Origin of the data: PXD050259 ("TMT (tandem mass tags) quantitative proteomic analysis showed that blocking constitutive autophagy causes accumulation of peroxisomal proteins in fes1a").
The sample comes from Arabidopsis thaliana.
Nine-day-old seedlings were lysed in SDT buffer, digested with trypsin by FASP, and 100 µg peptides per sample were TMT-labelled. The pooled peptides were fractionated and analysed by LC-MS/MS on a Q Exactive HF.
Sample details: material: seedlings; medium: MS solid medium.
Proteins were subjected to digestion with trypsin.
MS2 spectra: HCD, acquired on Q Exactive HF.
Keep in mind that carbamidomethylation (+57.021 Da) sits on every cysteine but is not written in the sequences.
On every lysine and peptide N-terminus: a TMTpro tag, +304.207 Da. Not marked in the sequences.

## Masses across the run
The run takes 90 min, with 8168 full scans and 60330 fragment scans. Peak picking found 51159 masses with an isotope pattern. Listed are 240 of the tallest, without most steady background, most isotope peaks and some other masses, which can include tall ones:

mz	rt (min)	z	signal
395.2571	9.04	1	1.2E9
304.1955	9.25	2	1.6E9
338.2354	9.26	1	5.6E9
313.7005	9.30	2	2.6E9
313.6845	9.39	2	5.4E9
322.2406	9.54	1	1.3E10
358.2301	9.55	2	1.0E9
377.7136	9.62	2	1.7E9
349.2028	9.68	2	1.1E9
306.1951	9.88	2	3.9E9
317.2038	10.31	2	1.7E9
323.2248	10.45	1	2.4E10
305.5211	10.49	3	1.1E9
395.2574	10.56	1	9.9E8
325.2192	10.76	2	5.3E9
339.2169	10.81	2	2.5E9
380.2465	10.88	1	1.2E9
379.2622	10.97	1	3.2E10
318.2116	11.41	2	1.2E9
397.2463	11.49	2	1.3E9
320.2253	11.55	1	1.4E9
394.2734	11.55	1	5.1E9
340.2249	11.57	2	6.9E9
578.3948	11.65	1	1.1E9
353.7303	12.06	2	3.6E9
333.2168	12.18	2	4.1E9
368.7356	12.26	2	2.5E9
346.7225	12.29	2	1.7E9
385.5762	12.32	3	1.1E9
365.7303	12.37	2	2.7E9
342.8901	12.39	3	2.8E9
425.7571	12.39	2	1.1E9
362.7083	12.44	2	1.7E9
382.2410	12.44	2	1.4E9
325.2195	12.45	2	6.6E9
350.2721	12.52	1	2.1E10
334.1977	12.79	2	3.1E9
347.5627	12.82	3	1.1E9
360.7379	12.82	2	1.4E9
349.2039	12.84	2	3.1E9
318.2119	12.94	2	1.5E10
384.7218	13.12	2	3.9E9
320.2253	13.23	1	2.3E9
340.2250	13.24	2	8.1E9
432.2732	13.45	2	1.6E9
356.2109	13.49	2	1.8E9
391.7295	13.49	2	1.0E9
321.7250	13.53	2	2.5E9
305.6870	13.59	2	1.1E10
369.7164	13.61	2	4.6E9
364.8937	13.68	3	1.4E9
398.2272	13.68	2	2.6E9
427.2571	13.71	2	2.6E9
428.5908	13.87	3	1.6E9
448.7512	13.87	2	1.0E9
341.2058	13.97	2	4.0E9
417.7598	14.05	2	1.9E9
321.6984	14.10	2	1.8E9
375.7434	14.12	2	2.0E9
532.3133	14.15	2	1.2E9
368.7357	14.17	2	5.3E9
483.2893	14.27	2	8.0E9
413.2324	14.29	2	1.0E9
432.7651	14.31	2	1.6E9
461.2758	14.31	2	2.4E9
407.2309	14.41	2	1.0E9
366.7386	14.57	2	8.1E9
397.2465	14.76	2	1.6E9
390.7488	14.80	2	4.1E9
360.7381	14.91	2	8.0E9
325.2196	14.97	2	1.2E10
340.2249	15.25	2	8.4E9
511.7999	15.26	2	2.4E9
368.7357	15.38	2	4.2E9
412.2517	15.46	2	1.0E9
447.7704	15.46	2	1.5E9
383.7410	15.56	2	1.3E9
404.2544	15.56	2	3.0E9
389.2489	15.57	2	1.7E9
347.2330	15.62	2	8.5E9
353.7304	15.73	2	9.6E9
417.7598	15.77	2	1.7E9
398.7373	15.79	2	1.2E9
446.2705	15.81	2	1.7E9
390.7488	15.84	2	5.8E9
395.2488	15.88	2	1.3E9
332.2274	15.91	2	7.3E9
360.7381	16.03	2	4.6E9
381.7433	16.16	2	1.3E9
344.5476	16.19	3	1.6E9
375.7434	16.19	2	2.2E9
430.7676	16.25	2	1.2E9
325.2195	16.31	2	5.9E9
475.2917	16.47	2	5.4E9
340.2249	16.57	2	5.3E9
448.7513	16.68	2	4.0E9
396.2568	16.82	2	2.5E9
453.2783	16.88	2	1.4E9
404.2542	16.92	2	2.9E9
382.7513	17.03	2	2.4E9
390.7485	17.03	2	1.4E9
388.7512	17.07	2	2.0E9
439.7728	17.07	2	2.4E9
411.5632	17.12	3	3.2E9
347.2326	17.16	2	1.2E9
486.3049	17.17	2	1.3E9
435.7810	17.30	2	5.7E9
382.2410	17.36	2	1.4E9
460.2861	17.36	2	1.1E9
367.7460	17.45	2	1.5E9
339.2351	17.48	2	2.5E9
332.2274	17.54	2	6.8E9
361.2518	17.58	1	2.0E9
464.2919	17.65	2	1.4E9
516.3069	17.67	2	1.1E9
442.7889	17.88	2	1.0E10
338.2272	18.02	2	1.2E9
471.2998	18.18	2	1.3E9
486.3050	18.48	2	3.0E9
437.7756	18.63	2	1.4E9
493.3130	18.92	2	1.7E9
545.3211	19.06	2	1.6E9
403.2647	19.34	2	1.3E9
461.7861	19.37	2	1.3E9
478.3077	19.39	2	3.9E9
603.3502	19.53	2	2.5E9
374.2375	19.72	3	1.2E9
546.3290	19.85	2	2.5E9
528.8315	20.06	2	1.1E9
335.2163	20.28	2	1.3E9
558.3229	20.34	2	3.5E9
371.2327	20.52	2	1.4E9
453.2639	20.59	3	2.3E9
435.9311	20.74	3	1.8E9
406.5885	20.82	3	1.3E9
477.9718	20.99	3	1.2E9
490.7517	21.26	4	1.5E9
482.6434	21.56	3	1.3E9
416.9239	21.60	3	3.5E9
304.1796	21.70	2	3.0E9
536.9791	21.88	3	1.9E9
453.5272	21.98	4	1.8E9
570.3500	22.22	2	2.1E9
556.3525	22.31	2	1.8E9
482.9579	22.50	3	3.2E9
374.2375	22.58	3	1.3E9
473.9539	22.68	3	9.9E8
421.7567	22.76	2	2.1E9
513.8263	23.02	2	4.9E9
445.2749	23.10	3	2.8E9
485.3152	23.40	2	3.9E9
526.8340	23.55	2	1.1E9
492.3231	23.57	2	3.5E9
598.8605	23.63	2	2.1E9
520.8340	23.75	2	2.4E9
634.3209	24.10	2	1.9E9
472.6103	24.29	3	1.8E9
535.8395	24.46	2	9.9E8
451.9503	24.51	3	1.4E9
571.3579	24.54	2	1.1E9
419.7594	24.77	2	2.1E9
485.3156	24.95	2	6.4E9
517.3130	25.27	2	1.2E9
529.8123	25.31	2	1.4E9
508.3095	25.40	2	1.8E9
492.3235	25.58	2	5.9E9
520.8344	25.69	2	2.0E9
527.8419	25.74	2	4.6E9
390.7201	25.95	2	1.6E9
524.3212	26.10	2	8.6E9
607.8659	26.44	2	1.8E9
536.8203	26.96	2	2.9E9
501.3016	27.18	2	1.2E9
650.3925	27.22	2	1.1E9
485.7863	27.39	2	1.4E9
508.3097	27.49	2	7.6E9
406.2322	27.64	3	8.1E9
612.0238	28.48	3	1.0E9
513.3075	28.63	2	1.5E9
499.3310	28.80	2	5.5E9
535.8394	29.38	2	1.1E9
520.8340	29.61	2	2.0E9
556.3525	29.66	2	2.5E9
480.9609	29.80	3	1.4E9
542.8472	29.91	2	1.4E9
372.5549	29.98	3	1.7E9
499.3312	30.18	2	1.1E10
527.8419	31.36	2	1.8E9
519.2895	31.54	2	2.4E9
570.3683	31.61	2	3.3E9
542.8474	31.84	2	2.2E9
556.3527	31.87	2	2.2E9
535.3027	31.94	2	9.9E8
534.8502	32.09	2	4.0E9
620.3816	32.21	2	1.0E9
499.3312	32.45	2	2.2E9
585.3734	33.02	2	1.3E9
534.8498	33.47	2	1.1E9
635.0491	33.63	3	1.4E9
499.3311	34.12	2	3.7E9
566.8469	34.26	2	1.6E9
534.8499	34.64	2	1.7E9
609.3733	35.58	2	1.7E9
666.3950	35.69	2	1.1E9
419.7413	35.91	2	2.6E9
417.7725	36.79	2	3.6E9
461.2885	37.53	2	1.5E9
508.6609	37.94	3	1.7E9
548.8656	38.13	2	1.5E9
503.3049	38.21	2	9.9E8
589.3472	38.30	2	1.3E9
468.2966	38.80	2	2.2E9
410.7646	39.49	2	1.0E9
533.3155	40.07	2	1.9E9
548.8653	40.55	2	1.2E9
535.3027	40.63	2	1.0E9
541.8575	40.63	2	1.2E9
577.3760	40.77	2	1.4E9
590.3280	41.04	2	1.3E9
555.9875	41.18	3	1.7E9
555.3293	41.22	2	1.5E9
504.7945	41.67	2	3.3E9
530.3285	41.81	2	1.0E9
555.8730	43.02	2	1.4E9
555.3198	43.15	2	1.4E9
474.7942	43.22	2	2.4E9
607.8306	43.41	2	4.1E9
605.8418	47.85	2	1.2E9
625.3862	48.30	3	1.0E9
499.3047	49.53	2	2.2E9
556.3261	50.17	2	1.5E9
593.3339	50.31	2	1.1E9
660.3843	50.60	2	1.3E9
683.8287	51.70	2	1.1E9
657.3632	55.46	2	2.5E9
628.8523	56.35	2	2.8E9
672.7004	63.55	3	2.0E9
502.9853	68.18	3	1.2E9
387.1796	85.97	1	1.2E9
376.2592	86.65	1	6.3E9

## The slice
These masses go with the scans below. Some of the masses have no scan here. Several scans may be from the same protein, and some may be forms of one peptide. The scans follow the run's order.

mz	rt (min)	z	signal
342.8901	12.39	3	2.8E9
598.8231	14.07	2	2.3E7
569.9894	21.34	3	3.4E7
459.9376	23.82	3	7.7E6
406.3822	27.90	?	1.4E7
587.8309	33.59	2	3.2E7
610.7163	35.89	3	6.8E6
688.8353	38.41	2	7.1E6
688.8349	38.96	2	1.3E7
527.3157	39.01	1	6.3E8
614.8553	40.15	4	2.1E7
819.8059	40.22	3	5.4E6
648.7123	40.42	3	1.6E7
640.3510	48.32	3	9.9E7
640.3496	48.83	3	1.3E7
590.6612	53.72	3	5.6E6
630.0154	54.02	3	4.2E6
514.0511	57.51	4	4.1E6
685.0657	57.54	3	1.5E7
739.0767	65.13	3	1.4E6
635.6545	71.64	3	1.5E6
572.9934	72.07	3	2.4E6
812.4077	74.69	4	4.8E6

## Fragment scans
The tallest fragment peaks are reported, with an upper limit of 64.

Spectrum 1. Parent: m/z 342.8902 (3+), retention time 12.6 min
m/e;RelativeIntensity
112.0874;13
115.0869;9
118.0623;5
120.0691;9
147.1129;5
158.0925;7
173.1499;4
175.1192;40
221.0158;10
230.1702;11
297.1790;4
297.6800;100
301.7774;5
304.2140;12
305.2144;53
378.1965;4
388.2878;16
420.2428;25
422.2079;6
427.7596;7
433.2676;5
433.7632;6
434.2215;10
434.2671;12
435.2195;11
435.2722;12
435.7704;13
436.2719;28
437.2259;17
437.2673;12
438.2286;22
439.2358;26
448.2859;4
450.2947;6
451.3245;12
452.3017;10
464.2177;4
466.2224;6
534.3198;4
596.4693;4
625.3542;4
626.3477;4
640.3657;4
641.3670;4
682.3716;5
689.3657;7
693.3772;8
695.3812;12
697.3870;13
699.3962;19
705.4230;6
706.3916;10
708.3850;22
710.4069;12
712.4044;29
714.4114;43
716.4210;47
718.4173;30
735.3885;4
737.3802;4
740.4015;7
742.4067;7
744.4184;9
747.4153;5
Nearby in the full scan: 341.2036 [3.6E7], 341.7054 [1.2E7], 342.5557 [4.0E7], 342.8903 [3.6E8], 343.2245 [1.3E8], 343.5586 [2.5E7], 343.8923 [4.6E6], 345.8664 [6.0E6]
Assignment: no peptide assigned

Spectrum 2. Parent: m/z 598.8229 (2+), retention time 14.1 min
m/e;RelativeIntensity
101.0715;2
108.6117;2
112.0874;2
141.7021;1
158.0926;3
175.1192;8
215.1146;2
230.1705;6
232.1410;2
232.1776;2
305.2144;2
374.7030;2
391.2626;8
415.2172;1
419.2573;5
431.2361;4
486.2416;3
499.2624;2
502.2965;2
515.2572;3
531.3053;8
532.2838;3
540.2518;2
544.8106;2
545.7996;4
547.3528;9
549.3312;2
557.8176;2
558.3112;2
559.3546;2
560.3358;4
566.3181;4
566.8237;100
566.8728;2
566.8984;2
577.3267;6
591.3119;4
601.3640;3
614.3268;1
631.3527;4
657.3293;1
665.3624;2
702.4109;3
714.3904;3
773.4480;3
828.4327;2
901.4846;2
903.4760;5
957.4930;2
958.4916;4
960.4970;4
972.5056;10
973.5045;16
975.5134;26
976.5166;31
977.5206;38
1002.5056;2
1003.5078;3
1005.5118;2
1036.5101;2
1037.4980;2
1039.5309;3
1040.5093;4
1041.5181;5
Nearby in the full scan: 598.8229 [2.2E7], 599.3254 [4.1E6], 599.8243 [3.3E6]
Assignment: NM[Oxidation]VTAQGR
Estimated confidence: strong, 90%
Fragment matches:
mz,ion
101.0715,imm. Q
112.0874,imm. R-17
158.0926,y1-17
175.1192,y1
215.1146,y2-17
232.1410,y2
305.2144,whole tag
391.2626,a1
419.2573,b1
431.2361,y4
502.2965,b2-64
515.2572,y5-17
532.2838,y5
566.8237,precursor-64^2
601.3640,b3-64
614.3268,y6-17
631.3527,y6
665.3624,b3
702.4109,b4-64
714.3904,y7-64
773.4480,b5-64

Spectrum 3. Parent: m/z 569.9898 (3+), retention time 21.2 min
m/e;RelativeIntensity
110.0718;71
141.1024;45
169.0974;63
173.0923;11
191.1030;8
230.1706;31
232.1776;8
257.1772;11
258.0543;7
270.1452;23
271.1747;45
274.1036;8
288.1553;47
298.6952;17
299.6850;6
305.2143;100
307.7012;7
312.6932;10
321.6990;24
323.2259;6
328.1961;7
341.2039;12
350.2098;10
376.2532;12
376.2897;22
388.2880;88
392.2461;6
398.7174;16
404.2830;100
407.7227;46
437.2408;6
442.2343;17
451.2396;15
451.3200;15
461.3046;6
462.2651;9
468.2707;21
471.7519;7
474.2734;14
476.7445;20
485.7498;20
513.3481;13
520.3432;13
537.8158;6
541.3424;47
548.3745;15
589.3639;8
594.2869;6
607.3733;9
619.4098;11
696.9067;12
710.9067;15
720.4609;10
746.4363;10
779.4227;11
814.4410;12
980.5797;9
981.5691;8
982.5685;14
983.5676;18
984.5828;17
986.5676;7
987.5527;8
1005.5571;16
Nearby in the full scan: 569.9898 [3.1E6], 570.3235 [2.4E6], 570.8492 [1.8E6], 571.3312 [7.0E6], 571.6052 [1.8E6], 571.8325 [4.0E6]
Assignment: VHTGDSSKPAT
Estimated confidence: very strong, 99%
Fragment matches:
mz,ion
110.0718,imm. H
141.1024,internal PA-28
169.0974,internal PA
173.0923,y2-18
191.1030,y2
270.1452,y3-18
271.1747,b2^2
274.1036,internal TGD
288.1553,y3
305.2143,whole tag
312.6932,b3-18^2
321.6990,b3^2
341.2039,b4-18^2
350.2098,b4^2
376.2897,a1
398.7174,b5-18^2
404.2830,b1
407.7227,b5^2
442.2343,b6-18^2
451.2396,b6^2
485.7498,b7-18^2
513.3481,a2
520.3432,internal SK
541.3424,b2
589.3639,internal SSK-18
607.3733,internal SSK
710.9067,b8^2
720.4609,y4
814.4410,b5

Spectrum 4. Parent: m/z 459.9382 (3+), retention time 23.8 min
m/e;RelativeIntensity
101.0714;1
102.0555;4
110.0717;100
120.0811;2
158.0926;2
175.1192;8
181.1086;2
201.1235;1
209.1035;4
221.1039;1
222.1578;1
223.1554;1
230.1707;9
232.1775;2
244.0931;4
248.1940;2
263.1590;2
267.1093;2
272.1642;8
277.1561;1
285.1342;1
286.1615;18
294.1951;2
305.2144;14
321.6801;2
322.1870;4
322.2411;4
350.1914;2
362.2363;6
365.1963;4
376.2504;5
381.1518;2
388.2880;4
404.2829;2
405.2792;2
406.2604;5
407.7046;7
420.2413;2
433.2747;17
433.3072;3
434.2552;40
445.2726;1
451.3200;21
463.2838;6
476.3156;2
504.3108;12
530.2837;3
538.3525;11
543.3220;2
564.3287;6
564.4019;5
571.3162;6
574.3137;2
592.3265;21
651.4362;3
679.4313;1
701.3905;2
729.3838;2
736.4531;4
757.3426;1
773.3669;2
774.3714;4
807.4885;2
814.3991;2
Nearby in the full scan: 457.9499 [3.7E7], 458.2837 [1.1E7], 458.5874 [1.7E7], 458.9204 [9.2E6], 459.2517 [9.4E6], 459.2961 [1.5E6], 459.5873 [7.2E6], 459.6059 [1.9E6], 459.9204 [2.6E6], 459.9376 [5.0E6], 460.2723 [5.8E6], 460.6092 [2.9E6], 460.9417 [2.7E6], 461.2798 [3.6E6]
Assignment: EHAGDLK
Estimated confidence: very strong, 99%
Fragment matches:
mz,ion
102.0555,imm. E
110.0717,imm. H
181.1086,internal HA-28
209.1035,internal HA
244.0931,internal AGD
277.1561,b2-18^2
286.1615,b2^2
305.2144,whole tag
321.6801,b3^2
350.1914,b4^2
381.1518,internal HAGD
406.2604,a1
407.7046,b5^2
433.3072,y1-18
434.2552,b1
451.3200,y1
543.3220,a2
564.4019,y2
571.3162,b2
679.4313,y3
736.4531,y4
807.4885,y5
814.3991,b5

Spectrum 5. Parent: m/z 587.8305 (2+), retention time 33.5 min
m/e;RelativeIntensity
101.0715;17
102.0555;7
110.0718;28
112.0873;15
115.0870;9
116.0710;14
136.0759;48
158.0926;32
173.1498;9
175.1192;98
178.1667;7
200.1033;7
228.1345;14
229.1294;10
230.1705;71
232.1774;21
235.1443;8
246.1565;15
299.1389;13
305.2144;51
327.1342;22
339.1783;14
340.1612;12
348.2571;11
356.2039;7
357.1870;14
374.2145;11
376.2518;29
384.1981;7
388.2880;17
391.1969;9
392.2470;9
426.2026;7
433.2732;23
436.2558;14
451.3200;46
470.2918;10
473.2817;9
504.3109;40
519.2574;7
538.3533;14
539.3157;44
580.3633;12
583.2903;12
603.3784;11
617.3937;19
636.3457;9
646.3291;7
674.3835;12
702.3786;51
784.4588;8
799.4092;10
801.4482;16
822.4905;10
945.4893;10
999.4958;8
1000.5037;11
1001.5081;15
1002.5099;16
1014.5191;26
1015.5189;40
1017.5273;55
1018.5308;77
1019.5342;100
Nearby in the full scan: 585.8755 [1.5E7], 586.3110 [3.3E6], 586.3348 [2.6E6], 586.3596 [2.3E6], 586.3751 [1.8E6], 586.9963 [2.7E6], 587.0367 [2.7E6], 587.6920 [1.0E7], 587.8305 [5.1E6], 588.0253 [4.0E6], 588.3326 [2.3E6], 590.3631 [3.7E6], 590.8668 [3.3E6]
Assignment: AYYVQAR
Estimated confidence: very strong, 99%
Fragment matches:
mz,ion
101.0715,imm. Q
112.0873,imm. R-17
136.0759,imm. Y
158.0926,y1-17
175.1192,y1
229.1294,y2-17
246.1565,y2
305.2144,whole tag
348.2571,a1
356.2039,y3-18
357.1870,y3-17
374.2145,y3
376.2518,b1
391.1969,internal YVQ
426.2026,internal YYV
473.2817,y4
539.3157,b2
636.3457,y5
674.3835,a3
702.3786,b3
799.4092,y6
801.4482,b4

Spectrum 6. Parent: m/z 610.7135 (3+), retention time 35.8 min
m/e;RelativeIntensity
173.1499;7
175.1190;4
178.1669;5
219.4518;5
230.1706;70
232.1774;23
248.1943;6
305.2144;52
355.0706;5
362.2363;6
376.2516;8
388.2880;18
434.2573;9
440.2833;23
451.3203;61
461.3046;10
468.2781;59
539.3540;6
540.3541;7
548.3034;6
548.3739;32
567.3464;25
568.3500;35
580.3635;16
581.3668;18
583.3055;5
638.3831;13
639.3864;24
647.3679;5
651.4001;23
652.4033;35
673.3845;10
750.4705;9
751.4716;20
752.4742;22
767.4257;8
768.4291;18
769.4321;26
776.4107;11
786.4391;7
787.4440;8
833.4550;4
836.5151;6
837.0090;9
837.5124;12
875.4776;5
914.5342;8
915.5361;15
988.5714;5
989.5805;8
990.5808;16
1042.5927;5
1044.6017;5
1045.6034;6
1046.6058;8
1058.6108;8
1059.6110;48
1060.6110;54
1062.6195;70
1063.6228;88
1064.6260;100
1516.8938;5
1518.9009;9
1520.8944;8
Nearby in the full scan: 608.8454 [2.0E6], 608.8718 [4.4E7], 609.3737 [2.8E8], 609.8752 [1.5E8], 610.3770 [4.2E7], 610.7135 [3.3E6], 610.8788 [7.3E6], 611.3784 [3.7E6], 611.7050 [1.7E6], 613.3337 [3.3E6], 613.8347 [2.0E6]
Assignment: ENVEVAKK selected as M+1
Estimated confidence: moderate, 75%
Fragment matches:
mz,ion
305.2144,whole tag
434.2573,b1
451.3203,y1
548.3034,b2
647.3679,b3
776.4107,b4
875.4776,b5

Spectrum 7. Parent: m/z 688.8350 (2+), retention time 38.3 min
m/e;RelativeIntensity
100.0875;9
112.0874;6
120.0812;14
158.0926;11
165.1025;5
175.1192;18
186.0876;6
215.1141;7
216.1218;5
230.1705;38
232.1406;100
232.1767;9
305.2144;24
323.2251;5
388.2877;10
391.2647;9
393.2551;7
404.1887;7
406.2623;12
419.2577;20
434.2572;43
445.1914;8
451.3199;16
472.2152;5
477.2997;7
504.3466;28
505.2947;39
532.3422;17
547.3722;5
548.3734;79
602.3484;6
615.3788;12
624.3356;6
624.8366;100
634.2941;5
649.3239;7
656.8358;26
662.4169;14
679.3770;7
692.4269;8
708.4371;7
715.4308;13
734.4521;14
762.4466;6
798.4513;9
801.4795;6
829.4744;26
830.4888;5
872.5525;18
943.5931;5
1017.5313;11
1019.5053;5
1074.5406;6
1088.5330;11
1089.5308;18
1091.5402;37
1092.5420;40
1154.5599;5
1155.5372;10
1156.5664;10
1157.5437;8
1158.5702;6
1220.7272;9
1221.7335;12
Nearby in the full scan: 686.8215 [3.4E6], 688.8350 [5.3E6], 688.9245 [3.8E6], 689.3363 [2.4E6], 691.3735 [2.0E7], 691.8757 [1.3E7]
Assignment: NIM[Oxidation]FM[Oxidation]GDGR
Estimated confidence: very strong, 99%
Fragment matches:
mz,ion
112.0874,imm. R-17
120.0812,imm. F
158.0926,y1-17
175.1192,y1
215.1141,y2-17
232.1406,y2
305.2144,whole tag
391.2647,a1
404.1887,y4
419.2577,b1
504.3466,a2
532.3422,b2
615.3788,b3-64
634.2941,y6-64
656.8358,precursor-64^2
679.3770,b3
762.4466,b4-64

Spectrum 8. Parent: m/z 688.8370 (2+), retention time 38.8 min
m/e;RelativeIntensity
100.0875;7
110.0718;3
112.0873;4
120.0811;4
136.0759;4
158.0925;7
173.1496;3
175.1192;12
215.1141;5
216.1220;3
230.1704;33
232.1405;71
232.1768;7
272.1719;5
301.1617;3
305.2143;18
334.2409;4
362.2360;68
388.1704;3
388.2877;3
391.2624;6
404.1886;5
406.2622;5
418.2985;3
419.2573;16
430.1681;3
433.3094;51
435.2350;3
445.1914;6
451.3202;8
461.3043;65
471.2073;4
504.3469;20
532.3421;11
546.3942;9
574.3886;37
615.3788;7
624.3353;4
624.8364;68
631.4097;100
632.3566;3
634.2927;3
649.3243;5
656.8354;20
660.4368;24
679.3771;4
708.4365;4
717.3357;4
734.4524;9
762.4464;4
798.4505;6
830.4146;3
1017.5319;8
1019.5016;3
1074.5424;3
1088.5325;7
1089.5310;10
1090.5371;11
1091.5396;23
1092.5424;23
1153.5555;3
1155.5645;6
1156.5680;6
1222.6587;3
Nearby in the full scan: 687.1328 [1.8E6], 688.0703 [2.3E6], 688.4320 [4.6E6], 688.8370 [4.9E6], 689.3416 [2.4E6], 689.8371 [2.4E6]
Same precursor as scan 7. The peaks in common include that scan's b1, b2, b3, y1, y2 and y4.
Assignment: NIM[Oxidation]FM[Oxidation]GDGR
Estimated confidence: very strong, 99%
Fragment matches:
mz,ion
112.0873,imm. R-17
120.0811,imm. F
158.0925,y1-17
175.1192,y1
215.1141,y2-17
232.1405,y2
305.2143,whole tag
391.2624,a1
404.1886,y4
419.2573,b1
504.3469,a2
532.3421,b2
615.3788,b3-64
634.2927,y6-64
656.8354,precursor-64^2
679.3771,b3
762.4464,b4-64

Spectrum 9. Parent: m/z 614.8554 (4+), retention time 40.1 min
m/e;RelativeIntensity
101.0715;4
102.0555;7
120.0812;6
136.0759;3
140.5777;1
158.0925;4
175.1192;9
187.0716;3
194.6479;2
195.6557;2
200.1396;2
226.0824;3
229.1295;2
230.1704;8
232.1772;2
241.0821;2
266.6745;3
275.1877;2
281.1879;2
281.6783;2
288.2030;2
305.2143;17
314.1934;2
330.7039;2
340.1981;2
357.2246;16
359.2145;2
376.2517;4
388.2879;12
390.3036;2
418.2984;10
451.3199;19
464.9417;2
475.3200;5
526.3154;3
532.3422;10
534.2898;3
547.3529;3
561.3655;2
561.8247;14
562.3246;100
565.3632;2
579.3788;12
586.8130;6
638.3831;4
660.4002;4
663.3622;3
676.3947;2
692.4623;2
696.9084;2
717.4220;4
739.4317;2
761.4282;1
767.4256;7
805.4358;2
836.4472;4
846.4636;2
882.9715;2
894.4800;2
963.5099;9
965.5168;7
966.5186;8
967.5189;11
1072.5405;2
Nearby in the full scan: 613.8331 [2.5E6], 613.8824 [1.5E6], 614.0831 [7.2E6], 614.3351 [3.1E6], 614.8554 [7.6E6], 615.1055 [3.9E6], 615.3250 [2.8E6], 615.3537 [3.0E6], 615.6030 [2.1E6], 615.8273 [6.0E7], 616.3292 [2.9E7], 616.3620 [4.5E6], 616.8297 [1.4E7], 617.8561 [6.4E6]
Assignment: LNQGENKEENIQK
Estimated confidence: very strong, 99%
Fragment matches:
mz,ion
101.0715,imm. Q
102.0555,imm. E
281.6783,y2-17^2
305.2143,whole tag
390.3036,a1
418.2984,b1
451.3199,y1
532.3422,b2
561.3655,y2-18
579.3788,y2
660.4002,b3
692.4623,y3
696.9084,b7^2
717.4220,b4
761.4282,b8^2
846.4636,b5
882.9715,b10^2

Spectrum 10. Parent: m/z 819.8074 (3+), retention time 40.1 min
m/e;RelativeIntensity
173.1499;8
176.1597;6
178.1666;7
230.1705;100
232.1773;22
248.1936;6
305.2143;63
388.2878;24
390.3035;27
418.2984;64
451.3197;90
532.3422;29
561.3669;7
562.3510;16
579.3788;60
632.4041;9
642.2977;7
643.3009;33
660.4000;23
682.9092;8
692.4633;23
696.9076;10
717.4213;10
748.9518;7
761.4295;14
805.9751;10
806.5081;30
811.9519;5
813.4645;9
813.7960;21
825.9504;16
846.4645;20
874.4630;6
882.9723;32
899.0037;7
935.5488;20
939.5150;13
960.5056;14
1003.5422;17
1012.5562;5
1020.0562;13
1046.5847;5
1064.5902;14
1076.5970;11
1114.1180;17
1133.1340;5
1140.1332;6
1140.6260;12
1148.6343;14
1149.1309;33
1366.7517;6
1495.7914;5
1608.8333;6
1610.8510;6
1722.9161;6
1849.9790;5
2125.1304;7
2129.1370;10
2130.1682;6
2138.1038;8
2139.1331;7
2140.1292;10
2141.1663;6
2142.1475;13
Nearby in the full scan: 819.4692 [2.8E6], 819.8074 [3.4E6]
Assignment: LNQGENKEENIQK selected as M+1
Estimated confidence: very strong, 99%
Fragment matches:
mz,ion
305.2143,whole tag
390.3035,a1
418.2984,b1
451.3197,y1
532.3422,b2
561.3669,y2-18
562.3510,y2-17
579.3788,y2
632.4041,a3
660.4000,b3
692.4633,y3
696.9076,b7^2
717.4213,b4
748.9518,y7^2
761.4295,b8^2
805.9751,y8^2
806.5081,y4
813.4645,precursor-18^3
813.7960,precursor-17^3
825.9504,b9^2
846.4645,b5
874.4630,b10-17^2
882.9723,b10^2
899.0037,y10^2
935.5488,y5
939.5150,b11^2
960.5056,b6
1003.5422,b12^2
1020.0562,y12^2
1046.5847,y6-18
1064.5902,y6

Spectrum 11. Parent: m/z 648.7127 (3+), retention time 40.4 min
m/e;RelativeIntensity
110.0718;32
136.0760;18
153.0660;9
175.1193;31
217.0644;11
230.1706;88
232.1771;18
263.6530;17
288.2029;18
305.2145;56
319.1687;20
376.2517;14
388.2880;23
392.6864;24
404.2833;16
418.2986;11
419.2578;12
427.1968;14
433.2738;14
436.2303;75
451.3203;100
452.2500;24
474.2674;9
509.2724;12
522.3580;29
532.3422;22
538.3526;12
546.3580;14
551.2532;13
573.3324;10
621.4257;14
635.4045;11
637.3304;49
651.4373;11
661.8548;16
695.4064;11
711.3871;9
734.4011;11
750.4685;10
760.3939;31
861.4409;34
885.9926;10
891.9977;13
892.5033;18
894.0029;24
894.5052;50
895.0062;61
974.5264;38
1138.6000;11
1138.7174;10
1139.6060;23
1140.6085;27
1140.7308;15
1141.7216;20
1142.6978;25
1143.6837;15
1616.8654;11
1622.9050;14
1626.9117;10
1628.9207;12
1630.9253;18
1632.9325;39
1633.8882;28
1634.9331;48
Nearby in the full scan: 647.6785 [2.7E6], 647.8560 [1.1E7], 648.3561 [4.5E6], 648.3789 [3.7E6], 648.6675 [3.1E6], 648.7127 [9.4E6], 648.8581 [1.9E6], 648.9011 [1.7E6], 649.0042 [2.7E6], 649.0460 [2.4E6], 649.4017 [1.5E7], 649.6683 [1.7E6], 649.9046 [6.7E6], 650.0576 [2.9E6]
Assignment: AGVYRENVEVAK selected as M+1
Estimated confidence: very strong, 99%
Fragment matches:
mz,ion
136.0760,imm. Y
305.2145,whole tag
376.2517,b1
433.2738,b2
451.3203,y1
522.3580,y2
532.3422,b3
621.4257,y3
661.8548,b9^2
695.4064,b4
711.3871,b10^2
750.4685,y4

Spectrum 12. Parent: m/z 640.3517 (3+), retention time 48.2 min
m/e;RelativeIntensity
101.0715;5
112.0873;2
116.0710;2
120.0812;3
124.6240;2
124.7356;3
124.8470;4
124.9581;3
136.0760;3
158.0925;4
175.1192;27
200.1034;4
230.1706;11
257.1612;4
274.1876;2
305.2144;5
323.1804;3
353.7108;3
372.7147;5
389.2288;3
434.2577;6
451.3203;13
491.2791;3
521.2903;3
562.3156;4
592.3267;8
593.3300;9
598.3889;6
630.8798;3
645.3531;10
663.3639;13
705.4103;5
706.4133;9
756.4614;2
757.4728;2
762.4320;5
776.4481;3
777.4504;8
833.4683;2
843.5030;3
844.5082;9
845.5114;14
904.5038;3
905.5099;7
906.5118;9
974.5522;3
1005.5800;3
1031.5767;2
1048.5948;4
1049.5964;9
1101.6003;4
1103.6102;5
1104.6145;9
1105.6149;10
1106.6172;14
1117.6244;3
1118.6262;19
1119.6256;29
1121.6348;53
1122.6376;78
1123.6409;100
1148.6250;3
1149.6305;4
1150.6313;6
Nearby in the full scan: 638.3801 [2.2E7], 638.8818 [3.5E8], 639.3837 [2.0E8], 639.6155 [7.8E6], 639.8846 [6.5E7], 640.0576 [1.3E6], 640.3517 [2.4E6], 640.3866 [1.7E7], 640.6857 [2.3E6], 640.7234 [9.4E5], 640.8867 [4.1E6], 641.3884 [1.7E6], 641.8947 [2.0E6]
Assignment: ADATVAADGSGTFK
Estimated confidence: strong, 90%
Fragment matches:
mz,ion
120.0812,imm. F
305.2144,whole tag
451.3203,y1
491.2791,b2
562.3156,b3
598.3889,y2
645.3531,b4-18
663.3639,b4
756.4614,y4
762.4320,b5
833.4683,b6
904.5038,b7
Likely co-fragmented peptide: ESAIAQVVR, charge 2, m/z 638.88; its peaks: y1 175.1192, y2 274.1876, b2 521.2903, b3 592.3267, b4 705.4103, b5 776.4481, y8 843.5030

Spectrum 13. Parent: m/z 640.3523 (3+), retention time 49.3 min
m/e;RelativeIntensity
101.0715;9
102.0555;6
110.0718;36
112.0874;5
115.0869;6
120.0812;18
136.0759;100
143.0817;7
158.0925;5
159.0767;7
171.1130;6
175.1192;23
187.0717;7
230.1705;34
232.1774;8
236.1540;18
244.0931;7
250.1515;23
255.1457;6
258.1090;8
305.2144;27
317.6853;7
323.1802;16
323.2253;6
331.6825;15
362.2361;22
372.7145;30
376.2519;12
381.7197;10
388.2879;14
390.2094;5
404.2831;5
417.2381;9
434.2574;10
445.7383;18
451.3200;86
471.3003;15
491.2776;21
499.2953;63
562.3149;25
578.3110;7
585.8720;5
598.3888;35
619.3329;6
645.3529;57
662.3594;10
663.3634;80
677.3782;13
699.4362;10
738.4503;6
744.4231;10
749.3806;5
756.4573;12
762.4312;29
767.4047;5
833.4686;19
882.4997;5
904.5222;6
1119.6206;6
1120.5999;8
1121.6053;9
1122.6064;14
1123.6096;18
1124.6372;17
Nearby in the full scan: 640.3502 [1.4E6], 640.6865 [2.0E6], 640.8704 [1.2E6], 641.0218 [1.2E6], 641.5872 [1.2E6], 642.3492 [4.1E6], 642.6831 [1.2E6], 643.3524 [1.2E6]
The same precursor as scan 12. The peaks in common include that scan's b2, b3, b4, b5, b6, y1, y2 and y4.
Assignment: ADATVAADGSGTFK
Estimated confidence: very strong, 99%
Fragment matches:
mz,ion
120.0812,imm. F
244.0931,internal ADG
258.1090,internal AAD
305.2144,whole tag
376.2519,b1
451.3200,y1
491.2776,b2
562.3149,b3
598.3888,y2
645.3529,b4-18
663.3634,b4
699.4362,y3
738.4503,y4-18
744.4231,b5-18
756.4573,y4
762.4312,b5
833.4686,b6
882.4997,y6-18

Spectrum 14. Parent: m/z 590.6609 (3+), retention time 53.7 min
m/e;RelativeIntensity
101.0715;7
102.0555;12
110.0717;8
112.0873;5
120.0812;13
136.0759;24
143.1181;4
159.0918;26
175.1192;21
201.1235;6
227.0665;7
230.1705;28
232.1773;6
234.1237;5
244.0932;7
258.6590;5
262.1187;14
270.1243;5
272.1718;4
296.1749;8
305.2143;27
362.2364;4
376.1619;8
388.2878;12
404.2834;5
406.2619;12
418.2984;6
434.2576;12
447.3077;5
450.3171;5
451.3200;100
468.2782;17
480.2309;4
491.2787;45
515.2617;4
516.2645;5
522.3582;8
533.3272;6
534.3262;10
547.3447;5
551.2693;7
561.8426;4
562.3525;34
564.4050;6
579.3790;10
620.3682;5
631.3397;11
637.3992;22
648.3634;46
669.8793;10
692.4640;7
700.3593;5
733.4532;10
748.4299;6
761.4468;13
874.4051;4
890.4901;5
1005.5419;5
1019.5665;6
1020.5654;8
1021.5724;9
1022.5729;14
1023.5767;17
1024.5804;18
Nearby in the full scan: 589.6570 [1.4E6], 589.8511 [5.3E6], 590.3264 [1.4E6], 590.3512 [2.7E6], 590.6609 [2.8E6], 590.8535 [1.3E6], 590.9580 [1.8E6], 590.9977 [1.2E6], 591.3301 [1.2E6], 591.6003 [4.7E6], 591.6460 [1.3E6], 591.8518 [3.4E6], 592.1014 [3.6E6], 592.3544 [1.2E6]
Assignment: TQGGLEDQWK
Estimated confidence: very strong, 99%
Fragment matches:
mz,ion
101.0715,imm. Q
102.0555,imm. E
159.0918,imm. W
305.2143,whole tag
406.2619,b1
451.3200,y1
534.3262,b2
620.3682,y2-17
631.3397,b4-17
637.3992,y2
648.3634,b4
733.4532,a5
748.4299,y3-17
761.4468,b5
890.4901,b6

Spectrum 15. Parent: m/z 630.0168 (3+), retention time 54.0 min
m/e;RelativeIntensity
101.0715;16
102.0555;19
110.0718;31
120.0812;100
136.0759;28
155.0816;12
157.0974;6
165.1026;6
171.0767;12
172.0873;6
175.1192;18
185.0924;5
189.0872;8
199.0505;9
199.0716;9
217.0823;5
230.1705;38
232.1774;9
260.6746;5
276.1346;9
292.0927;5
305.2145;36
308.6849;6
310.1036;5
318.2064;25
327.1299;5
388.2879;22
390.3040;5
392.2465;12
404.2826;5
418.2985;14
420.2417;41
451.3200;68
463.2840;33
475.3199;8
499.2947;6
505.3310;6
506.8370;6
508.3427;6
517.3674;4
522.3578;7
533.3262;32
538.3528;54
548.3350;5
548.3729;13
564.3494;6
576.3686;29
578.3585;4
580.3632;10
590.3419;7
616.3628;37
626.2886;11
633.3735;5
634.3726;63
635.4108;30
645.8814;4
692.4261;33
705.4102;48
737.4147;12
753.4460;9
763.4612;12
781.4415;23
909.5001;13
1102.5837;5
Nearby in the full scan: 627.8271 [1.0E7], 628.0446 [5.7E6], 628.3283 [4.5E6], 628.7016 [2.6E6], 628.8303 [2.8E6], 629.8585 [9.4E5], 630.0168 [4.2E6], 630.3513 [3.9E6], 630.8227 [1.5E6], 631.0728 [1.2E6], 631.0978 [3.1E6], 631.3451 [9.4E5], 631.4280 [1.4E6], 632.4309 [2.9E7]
Assignment: DITFQN[Deamidated]TAGPSK
Estimated confidence: moderate, 75%
Also possible: DITFQNTAGPSK selected as M+1, very weak, 15%
Fragment matches under the best match:
mz,ion
101.0715,imm. Q
120.0812,imm. F
155.0816,internal GP
157.0974,internal PS-28
185.0924,internal PS
189.0872,internal N[Deamidated]T-28
199.0716,internal N[Deamidated]T-18
217.0823,internal N[Deamidated]T
260.6746,y2-18^2
276.1346,internal FQ
305.2145,whole tag
318.2064,y3^2
392.2465,a1
420.2417,b1
451.3200,y1
505.3310,a2
533.3262,b2
538.3528,y2
616.3628,b3-18
634.3726,b3
635.4108,y3
692.4261,y4
753.4460,a4
763.4612,y5
781.4415,b4
909.5001,b5

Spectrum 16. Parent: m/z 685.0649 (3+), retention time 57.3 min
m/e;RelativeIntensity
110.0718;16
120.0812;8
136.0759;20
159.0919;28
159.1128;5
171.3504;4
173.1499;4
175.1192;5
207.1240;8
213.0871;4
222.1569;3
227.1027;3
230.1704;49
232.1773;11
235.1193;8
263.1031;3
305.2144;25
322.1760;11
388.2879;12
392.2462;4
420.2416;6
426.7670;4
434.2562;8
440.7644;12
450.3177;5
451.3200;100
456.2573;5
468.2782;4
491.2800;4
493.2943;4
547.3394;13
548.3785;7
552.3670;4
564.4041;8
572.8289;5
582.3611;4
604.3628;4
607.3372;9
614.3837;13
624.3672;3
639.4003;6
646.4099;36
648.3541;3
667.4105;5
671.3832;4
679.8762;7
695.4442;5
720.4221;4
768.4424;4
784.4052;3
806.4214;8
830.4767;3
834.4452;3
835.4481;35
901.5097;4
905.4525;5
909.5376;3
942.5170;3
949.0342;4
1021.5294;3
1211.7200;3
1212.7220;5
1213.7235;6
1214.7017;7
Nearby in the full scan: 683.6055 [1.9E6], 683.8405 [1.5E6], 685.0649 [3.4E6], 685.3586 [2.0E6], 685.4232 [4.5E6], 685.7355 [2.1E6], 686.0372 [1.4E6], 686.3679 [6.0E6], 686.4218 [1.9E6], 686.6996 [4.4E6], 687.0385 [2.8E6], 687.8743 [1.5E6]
Assignment: ELVPHYLQESTK selected as M+1
Estimated confidence: strong, 90%
Fragment matches:
mz,ion
110.0718,imm. H
136.0759,imm. Y
305.2144,whole tag
434.2562,b1
440.7644,b5^2
451.3200,y1
547.3394,b2
552.3670,y2
639.4003,y3
646.4099,b3
768.4424,y4

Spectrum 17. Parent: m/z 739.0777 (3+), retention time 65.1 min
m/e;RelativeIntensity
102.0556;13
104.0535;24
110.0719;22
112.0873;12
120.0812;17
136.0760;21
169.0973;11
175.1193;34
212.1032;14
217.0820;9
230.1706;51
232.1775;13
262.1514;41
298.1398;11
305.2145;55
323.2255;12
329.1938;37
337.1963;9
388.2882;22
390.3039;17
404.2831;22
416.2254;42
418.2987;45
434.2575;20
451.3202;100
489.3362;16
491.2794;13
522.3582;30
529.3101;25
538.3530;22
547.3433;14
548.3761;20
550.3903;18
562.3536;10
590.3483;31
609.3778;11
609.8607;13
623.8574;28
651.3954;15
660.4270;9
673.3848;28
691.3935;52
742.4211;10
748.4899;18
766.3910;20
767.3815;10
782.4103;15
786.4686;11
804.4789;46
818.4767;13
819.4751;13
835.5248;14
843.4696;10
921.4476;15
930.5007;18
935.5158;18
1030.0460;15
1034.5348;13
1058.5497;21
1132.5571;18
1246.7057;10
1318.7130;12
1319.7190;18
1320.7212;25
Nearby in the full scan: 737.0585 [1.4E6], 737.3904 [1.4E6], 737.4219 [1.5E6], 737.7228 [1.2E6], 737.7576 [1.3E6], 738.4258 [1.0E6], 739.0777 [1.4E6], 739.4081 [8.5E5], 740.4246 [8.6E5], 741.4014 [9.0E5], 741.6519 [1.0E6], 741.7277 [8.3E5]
Assignment: RLQQSLSEMADEAK selected as M+1
Estimated confidence: weak, 40%
Fragment matches:
mz,ion
102.0556,imm. E
104.0535,imm. M
112.0873,imm. R-17
305.2145,whole tag
451.3202,y1
522.3582,y2
623.8574,b8^2
651.3954,y3
782.4103,b11^2
1246.7057,b8

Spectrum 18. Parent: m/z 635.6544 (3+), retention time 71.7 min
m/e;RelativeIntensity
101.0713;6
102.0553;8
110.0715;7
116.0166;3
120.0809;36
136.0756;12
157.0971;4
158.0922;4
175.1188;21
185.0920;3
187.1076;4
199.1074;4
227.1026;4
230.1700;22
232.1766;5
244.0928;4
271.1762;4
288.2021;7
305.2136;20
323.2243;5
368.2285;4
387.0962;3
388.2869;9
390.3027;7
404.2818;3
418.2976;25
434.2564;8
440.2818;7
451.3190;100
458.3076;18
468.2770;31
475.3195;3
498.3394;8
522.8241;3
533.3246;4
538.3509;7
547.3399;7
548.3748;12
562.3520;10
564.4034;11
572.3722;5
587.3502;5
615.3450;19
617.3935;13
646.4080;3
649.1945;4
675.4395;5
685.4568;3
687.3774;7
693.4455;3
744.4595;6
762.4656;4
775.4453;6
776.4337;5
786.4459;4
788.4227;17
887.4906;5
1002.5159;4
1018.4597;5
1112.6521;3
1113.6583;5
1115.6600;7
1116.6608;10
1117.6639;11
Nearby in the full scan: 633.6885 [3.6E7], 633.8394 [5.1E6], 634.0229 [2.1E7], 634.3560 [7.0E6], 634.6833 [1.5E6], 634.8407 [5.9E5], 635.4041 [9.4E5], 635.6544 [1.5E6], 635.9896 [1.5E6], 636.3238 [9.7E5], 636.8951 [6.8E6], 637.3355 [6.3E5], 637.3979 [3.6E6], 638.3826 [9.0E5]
Assignment: YFCQDVTNDGLLR
Estimated confidence: very strong, 99%
Fragment matches:
mz,ion
101.0713,imm. Q
120.0809,imm. F
136.0756,imm. Y
158.0922,y1-17
175.1188,y1
271.1762,y2-17
288.2021,y2
305.2136,whole tag
440.2818,a1
458.3076,y4
468.2770,b1
587.3502,a2
615.3450,b2
687.3774,y6
788.4227,y7
887.4906,y8
1002.5159,y9
1018.4597,b5

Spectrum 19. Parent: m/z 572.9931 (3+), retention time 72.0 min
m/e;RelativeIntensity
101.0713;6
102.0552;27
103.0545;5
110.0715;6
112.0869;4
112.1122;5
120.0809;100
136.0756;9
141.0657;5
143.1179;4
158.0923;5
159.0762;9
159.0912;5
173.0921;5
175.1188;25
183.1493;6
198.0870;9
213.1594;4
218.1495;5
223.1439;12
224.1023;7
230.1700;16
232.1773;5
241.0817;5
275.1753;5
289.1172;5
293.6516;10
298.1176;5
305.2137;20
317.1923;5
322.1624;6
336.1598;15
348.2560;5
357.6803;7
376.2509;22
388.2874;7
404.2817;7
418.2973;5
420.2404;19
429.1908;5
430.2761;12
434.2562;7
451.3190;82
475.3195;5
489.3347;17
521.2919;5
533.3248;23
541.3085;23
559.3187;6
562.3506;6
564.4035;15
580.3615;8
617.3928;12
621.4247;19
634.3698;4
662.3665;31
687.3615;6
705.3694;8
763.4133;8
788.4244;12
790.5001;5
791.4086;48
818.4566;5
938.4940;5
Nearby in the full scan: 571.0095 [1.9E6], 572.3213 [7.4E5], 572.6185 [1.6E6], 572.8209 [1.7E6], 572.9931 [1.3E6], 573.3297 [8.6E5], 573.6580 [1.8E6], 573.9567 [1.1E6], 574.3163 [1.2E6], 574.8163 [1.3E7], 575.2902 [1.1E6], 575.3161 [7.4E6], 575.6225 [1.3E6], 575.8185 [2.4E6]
Assignment: DLEEFGTGLK
Estimated confidence: very strong, 99%
Fragment matches:
mz,ion
102.0552,imm. E
120.0809,imm. F
141.0657,internal GT-18
159.0762,internal GT
305.2137,whole tag
420.2404,b1
451.3190,y1
533.3248,b2
564.4035,y2
621.4247,y3
634.3698,a3
662.3665,b3
763.4133,a4
791.4086,b4

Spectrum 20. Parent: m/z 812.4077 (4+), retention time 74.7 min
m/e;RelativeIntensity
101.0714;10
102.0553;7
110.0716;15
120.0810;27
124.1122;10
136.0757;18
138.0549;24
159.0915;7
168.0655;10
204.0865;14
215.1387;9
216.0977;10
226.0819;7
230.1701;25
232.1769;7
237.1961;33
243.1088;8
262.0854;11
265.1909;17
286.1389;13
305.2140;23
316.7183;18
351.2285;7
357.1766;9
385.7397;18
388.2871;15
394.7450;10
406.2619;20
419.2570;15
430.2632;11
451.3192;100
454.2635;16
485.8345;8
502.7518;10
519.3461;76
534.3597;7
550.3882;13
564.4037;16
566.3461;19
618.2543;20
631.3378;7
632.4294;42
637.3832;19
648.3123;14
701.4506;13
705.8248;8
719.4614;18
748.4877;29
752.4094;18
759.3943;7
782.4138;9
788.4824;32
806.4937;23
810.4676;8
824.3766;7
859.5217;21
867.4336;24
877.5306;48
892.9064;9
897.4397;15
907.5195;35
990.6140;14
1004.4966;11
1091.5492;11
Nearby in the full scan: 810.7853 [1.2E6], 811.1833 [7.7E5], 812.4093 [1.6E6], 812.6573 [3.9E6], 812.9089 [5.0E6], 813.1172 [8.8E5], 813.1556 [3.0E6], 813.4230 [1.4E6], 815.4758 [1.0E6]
Assignment: TLISSAITNQETCLDGFSHDDADK
Estimated confidence: very strong, 99%
Fragment matches:
mz,ion
101.0714,imm. Q
102.0553,imm. E
110.0716,imm. H
120.0810,imm. F
215.1387,internal IT
216.0977,internal TN
243.1088,internal NQ
262.0854,internal TC
286.1389,internal LDG
305.2140,whole tag
406.2619,b1
451.3192,y1
502.7518,y6^2
519.3461,b2
566.3461,y2
632.4294,b3
637.3832,y3
648.3123,y9^2
701.4506,b4-18
705.8248,y10^2
719.4614,b4
752.4094,y4
788.4824,b5-18
806.4937,b5
859.5217,b6-18
867.4336,y5
877.5306,b6
892.9064,y13^2
990.6140,b7
1004.4966,y6

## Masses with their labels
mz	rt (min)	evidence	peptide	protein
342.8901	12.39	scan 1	unknown	-
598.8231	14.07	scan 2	NM[Oxidation]VTAQGR	PME3 (or a close relative)
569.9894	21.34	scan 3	VHTGDSSKPAT	hypothetical protein (A0A384LIF6)
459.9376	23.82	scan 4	EHAGDLK	PME3
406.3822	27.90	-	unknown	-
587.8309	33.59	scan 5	AYYVQAR	hypothetical protein (A0A384LIF6)
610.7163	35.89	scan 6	ENVEVAKK selected as M+1 (uncertain)	PME3, if the peptide is right
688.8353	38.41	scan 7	NIM[Oxidation]FM[Oxidation]GDGR	PME3
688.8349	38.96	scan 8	NIM[Oxidation]FM[Oxidation]GDGR	PME3
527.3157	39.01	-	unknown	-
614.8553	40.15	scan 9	LNQGENKEENIQK	hypothetical protein (A0A384LIF6)
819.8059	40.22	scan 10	LNQGENKEENIQK selected as M+1	hypothetical protein (A0A384LIF6)
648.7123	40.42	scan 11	AGVYRENVEVAK selected as M+1	PME3
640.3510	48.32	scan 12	ADATVAADGSGTFK	PME3
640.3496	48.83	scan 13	ADATVAADGSGTFK	PME3
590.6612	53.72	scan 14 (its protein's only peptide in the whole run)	TQGGLEDQWK	SPK1 (rests on one peptide)
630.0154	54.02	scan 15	DITFQN[Deamidated]TAGPSK (uncertain)	PME3 (or a close relative)
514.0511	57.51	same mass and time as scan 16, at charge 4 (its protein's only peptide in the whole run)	ELVPHYLQESTK selected as M+1	SPK1 (rests on one peptide)
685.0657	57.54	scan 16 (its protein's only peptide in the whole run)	ELVPHYLQESTK selected as M+1	SPK1 (rests on one peptide)
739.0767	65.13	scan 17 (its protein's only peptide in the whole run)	RLQQSLSEMADEAK selected as M+1 (only a guess)	SPK1, if the peptide is right (rests on one peptide)
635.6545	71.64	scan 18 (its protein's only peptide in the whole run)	YFCQDVTNDGLLR	MSJ1.26 (rests on one peptide)
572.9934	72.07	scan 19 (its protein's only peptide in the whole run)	DLEEFGTGLK	BSD domain-containing protein (A0A178W020) (rests on one peptide)
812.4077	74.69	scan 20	TLISSAITNQETCLDGFSHDDADK	PME3

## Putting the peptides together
- Scans 2, 4, 7, 8, 11, 12, 13, 15 and 20: 7 peptides of Pectinesterase/pectinesterase inhibitor 3 (PME3, O49006). These scans cover residues 159-189, 280-293, 316-327, 331-339, 373-384 and 456-463 of its 592 residues. 2 of the peptides could also come from a close relative. Scan 6 may belong here too.
- Scans 3, 5, 9 and 10: 3 peptides of hypothetical protein (At4g39150, A0A384LIF6). These scans cover residues 25-31, 243-255 and 335-345 of its 345 residues.
- Scans 14 and 16: 2 peptides of Guanine nucleotide exchange factor SPIKE 1 (SPK1, Q8SAB7). These scans cover residues 591-602 and 1660-1669 of its 1830 residues. Scan 17 may belong here too.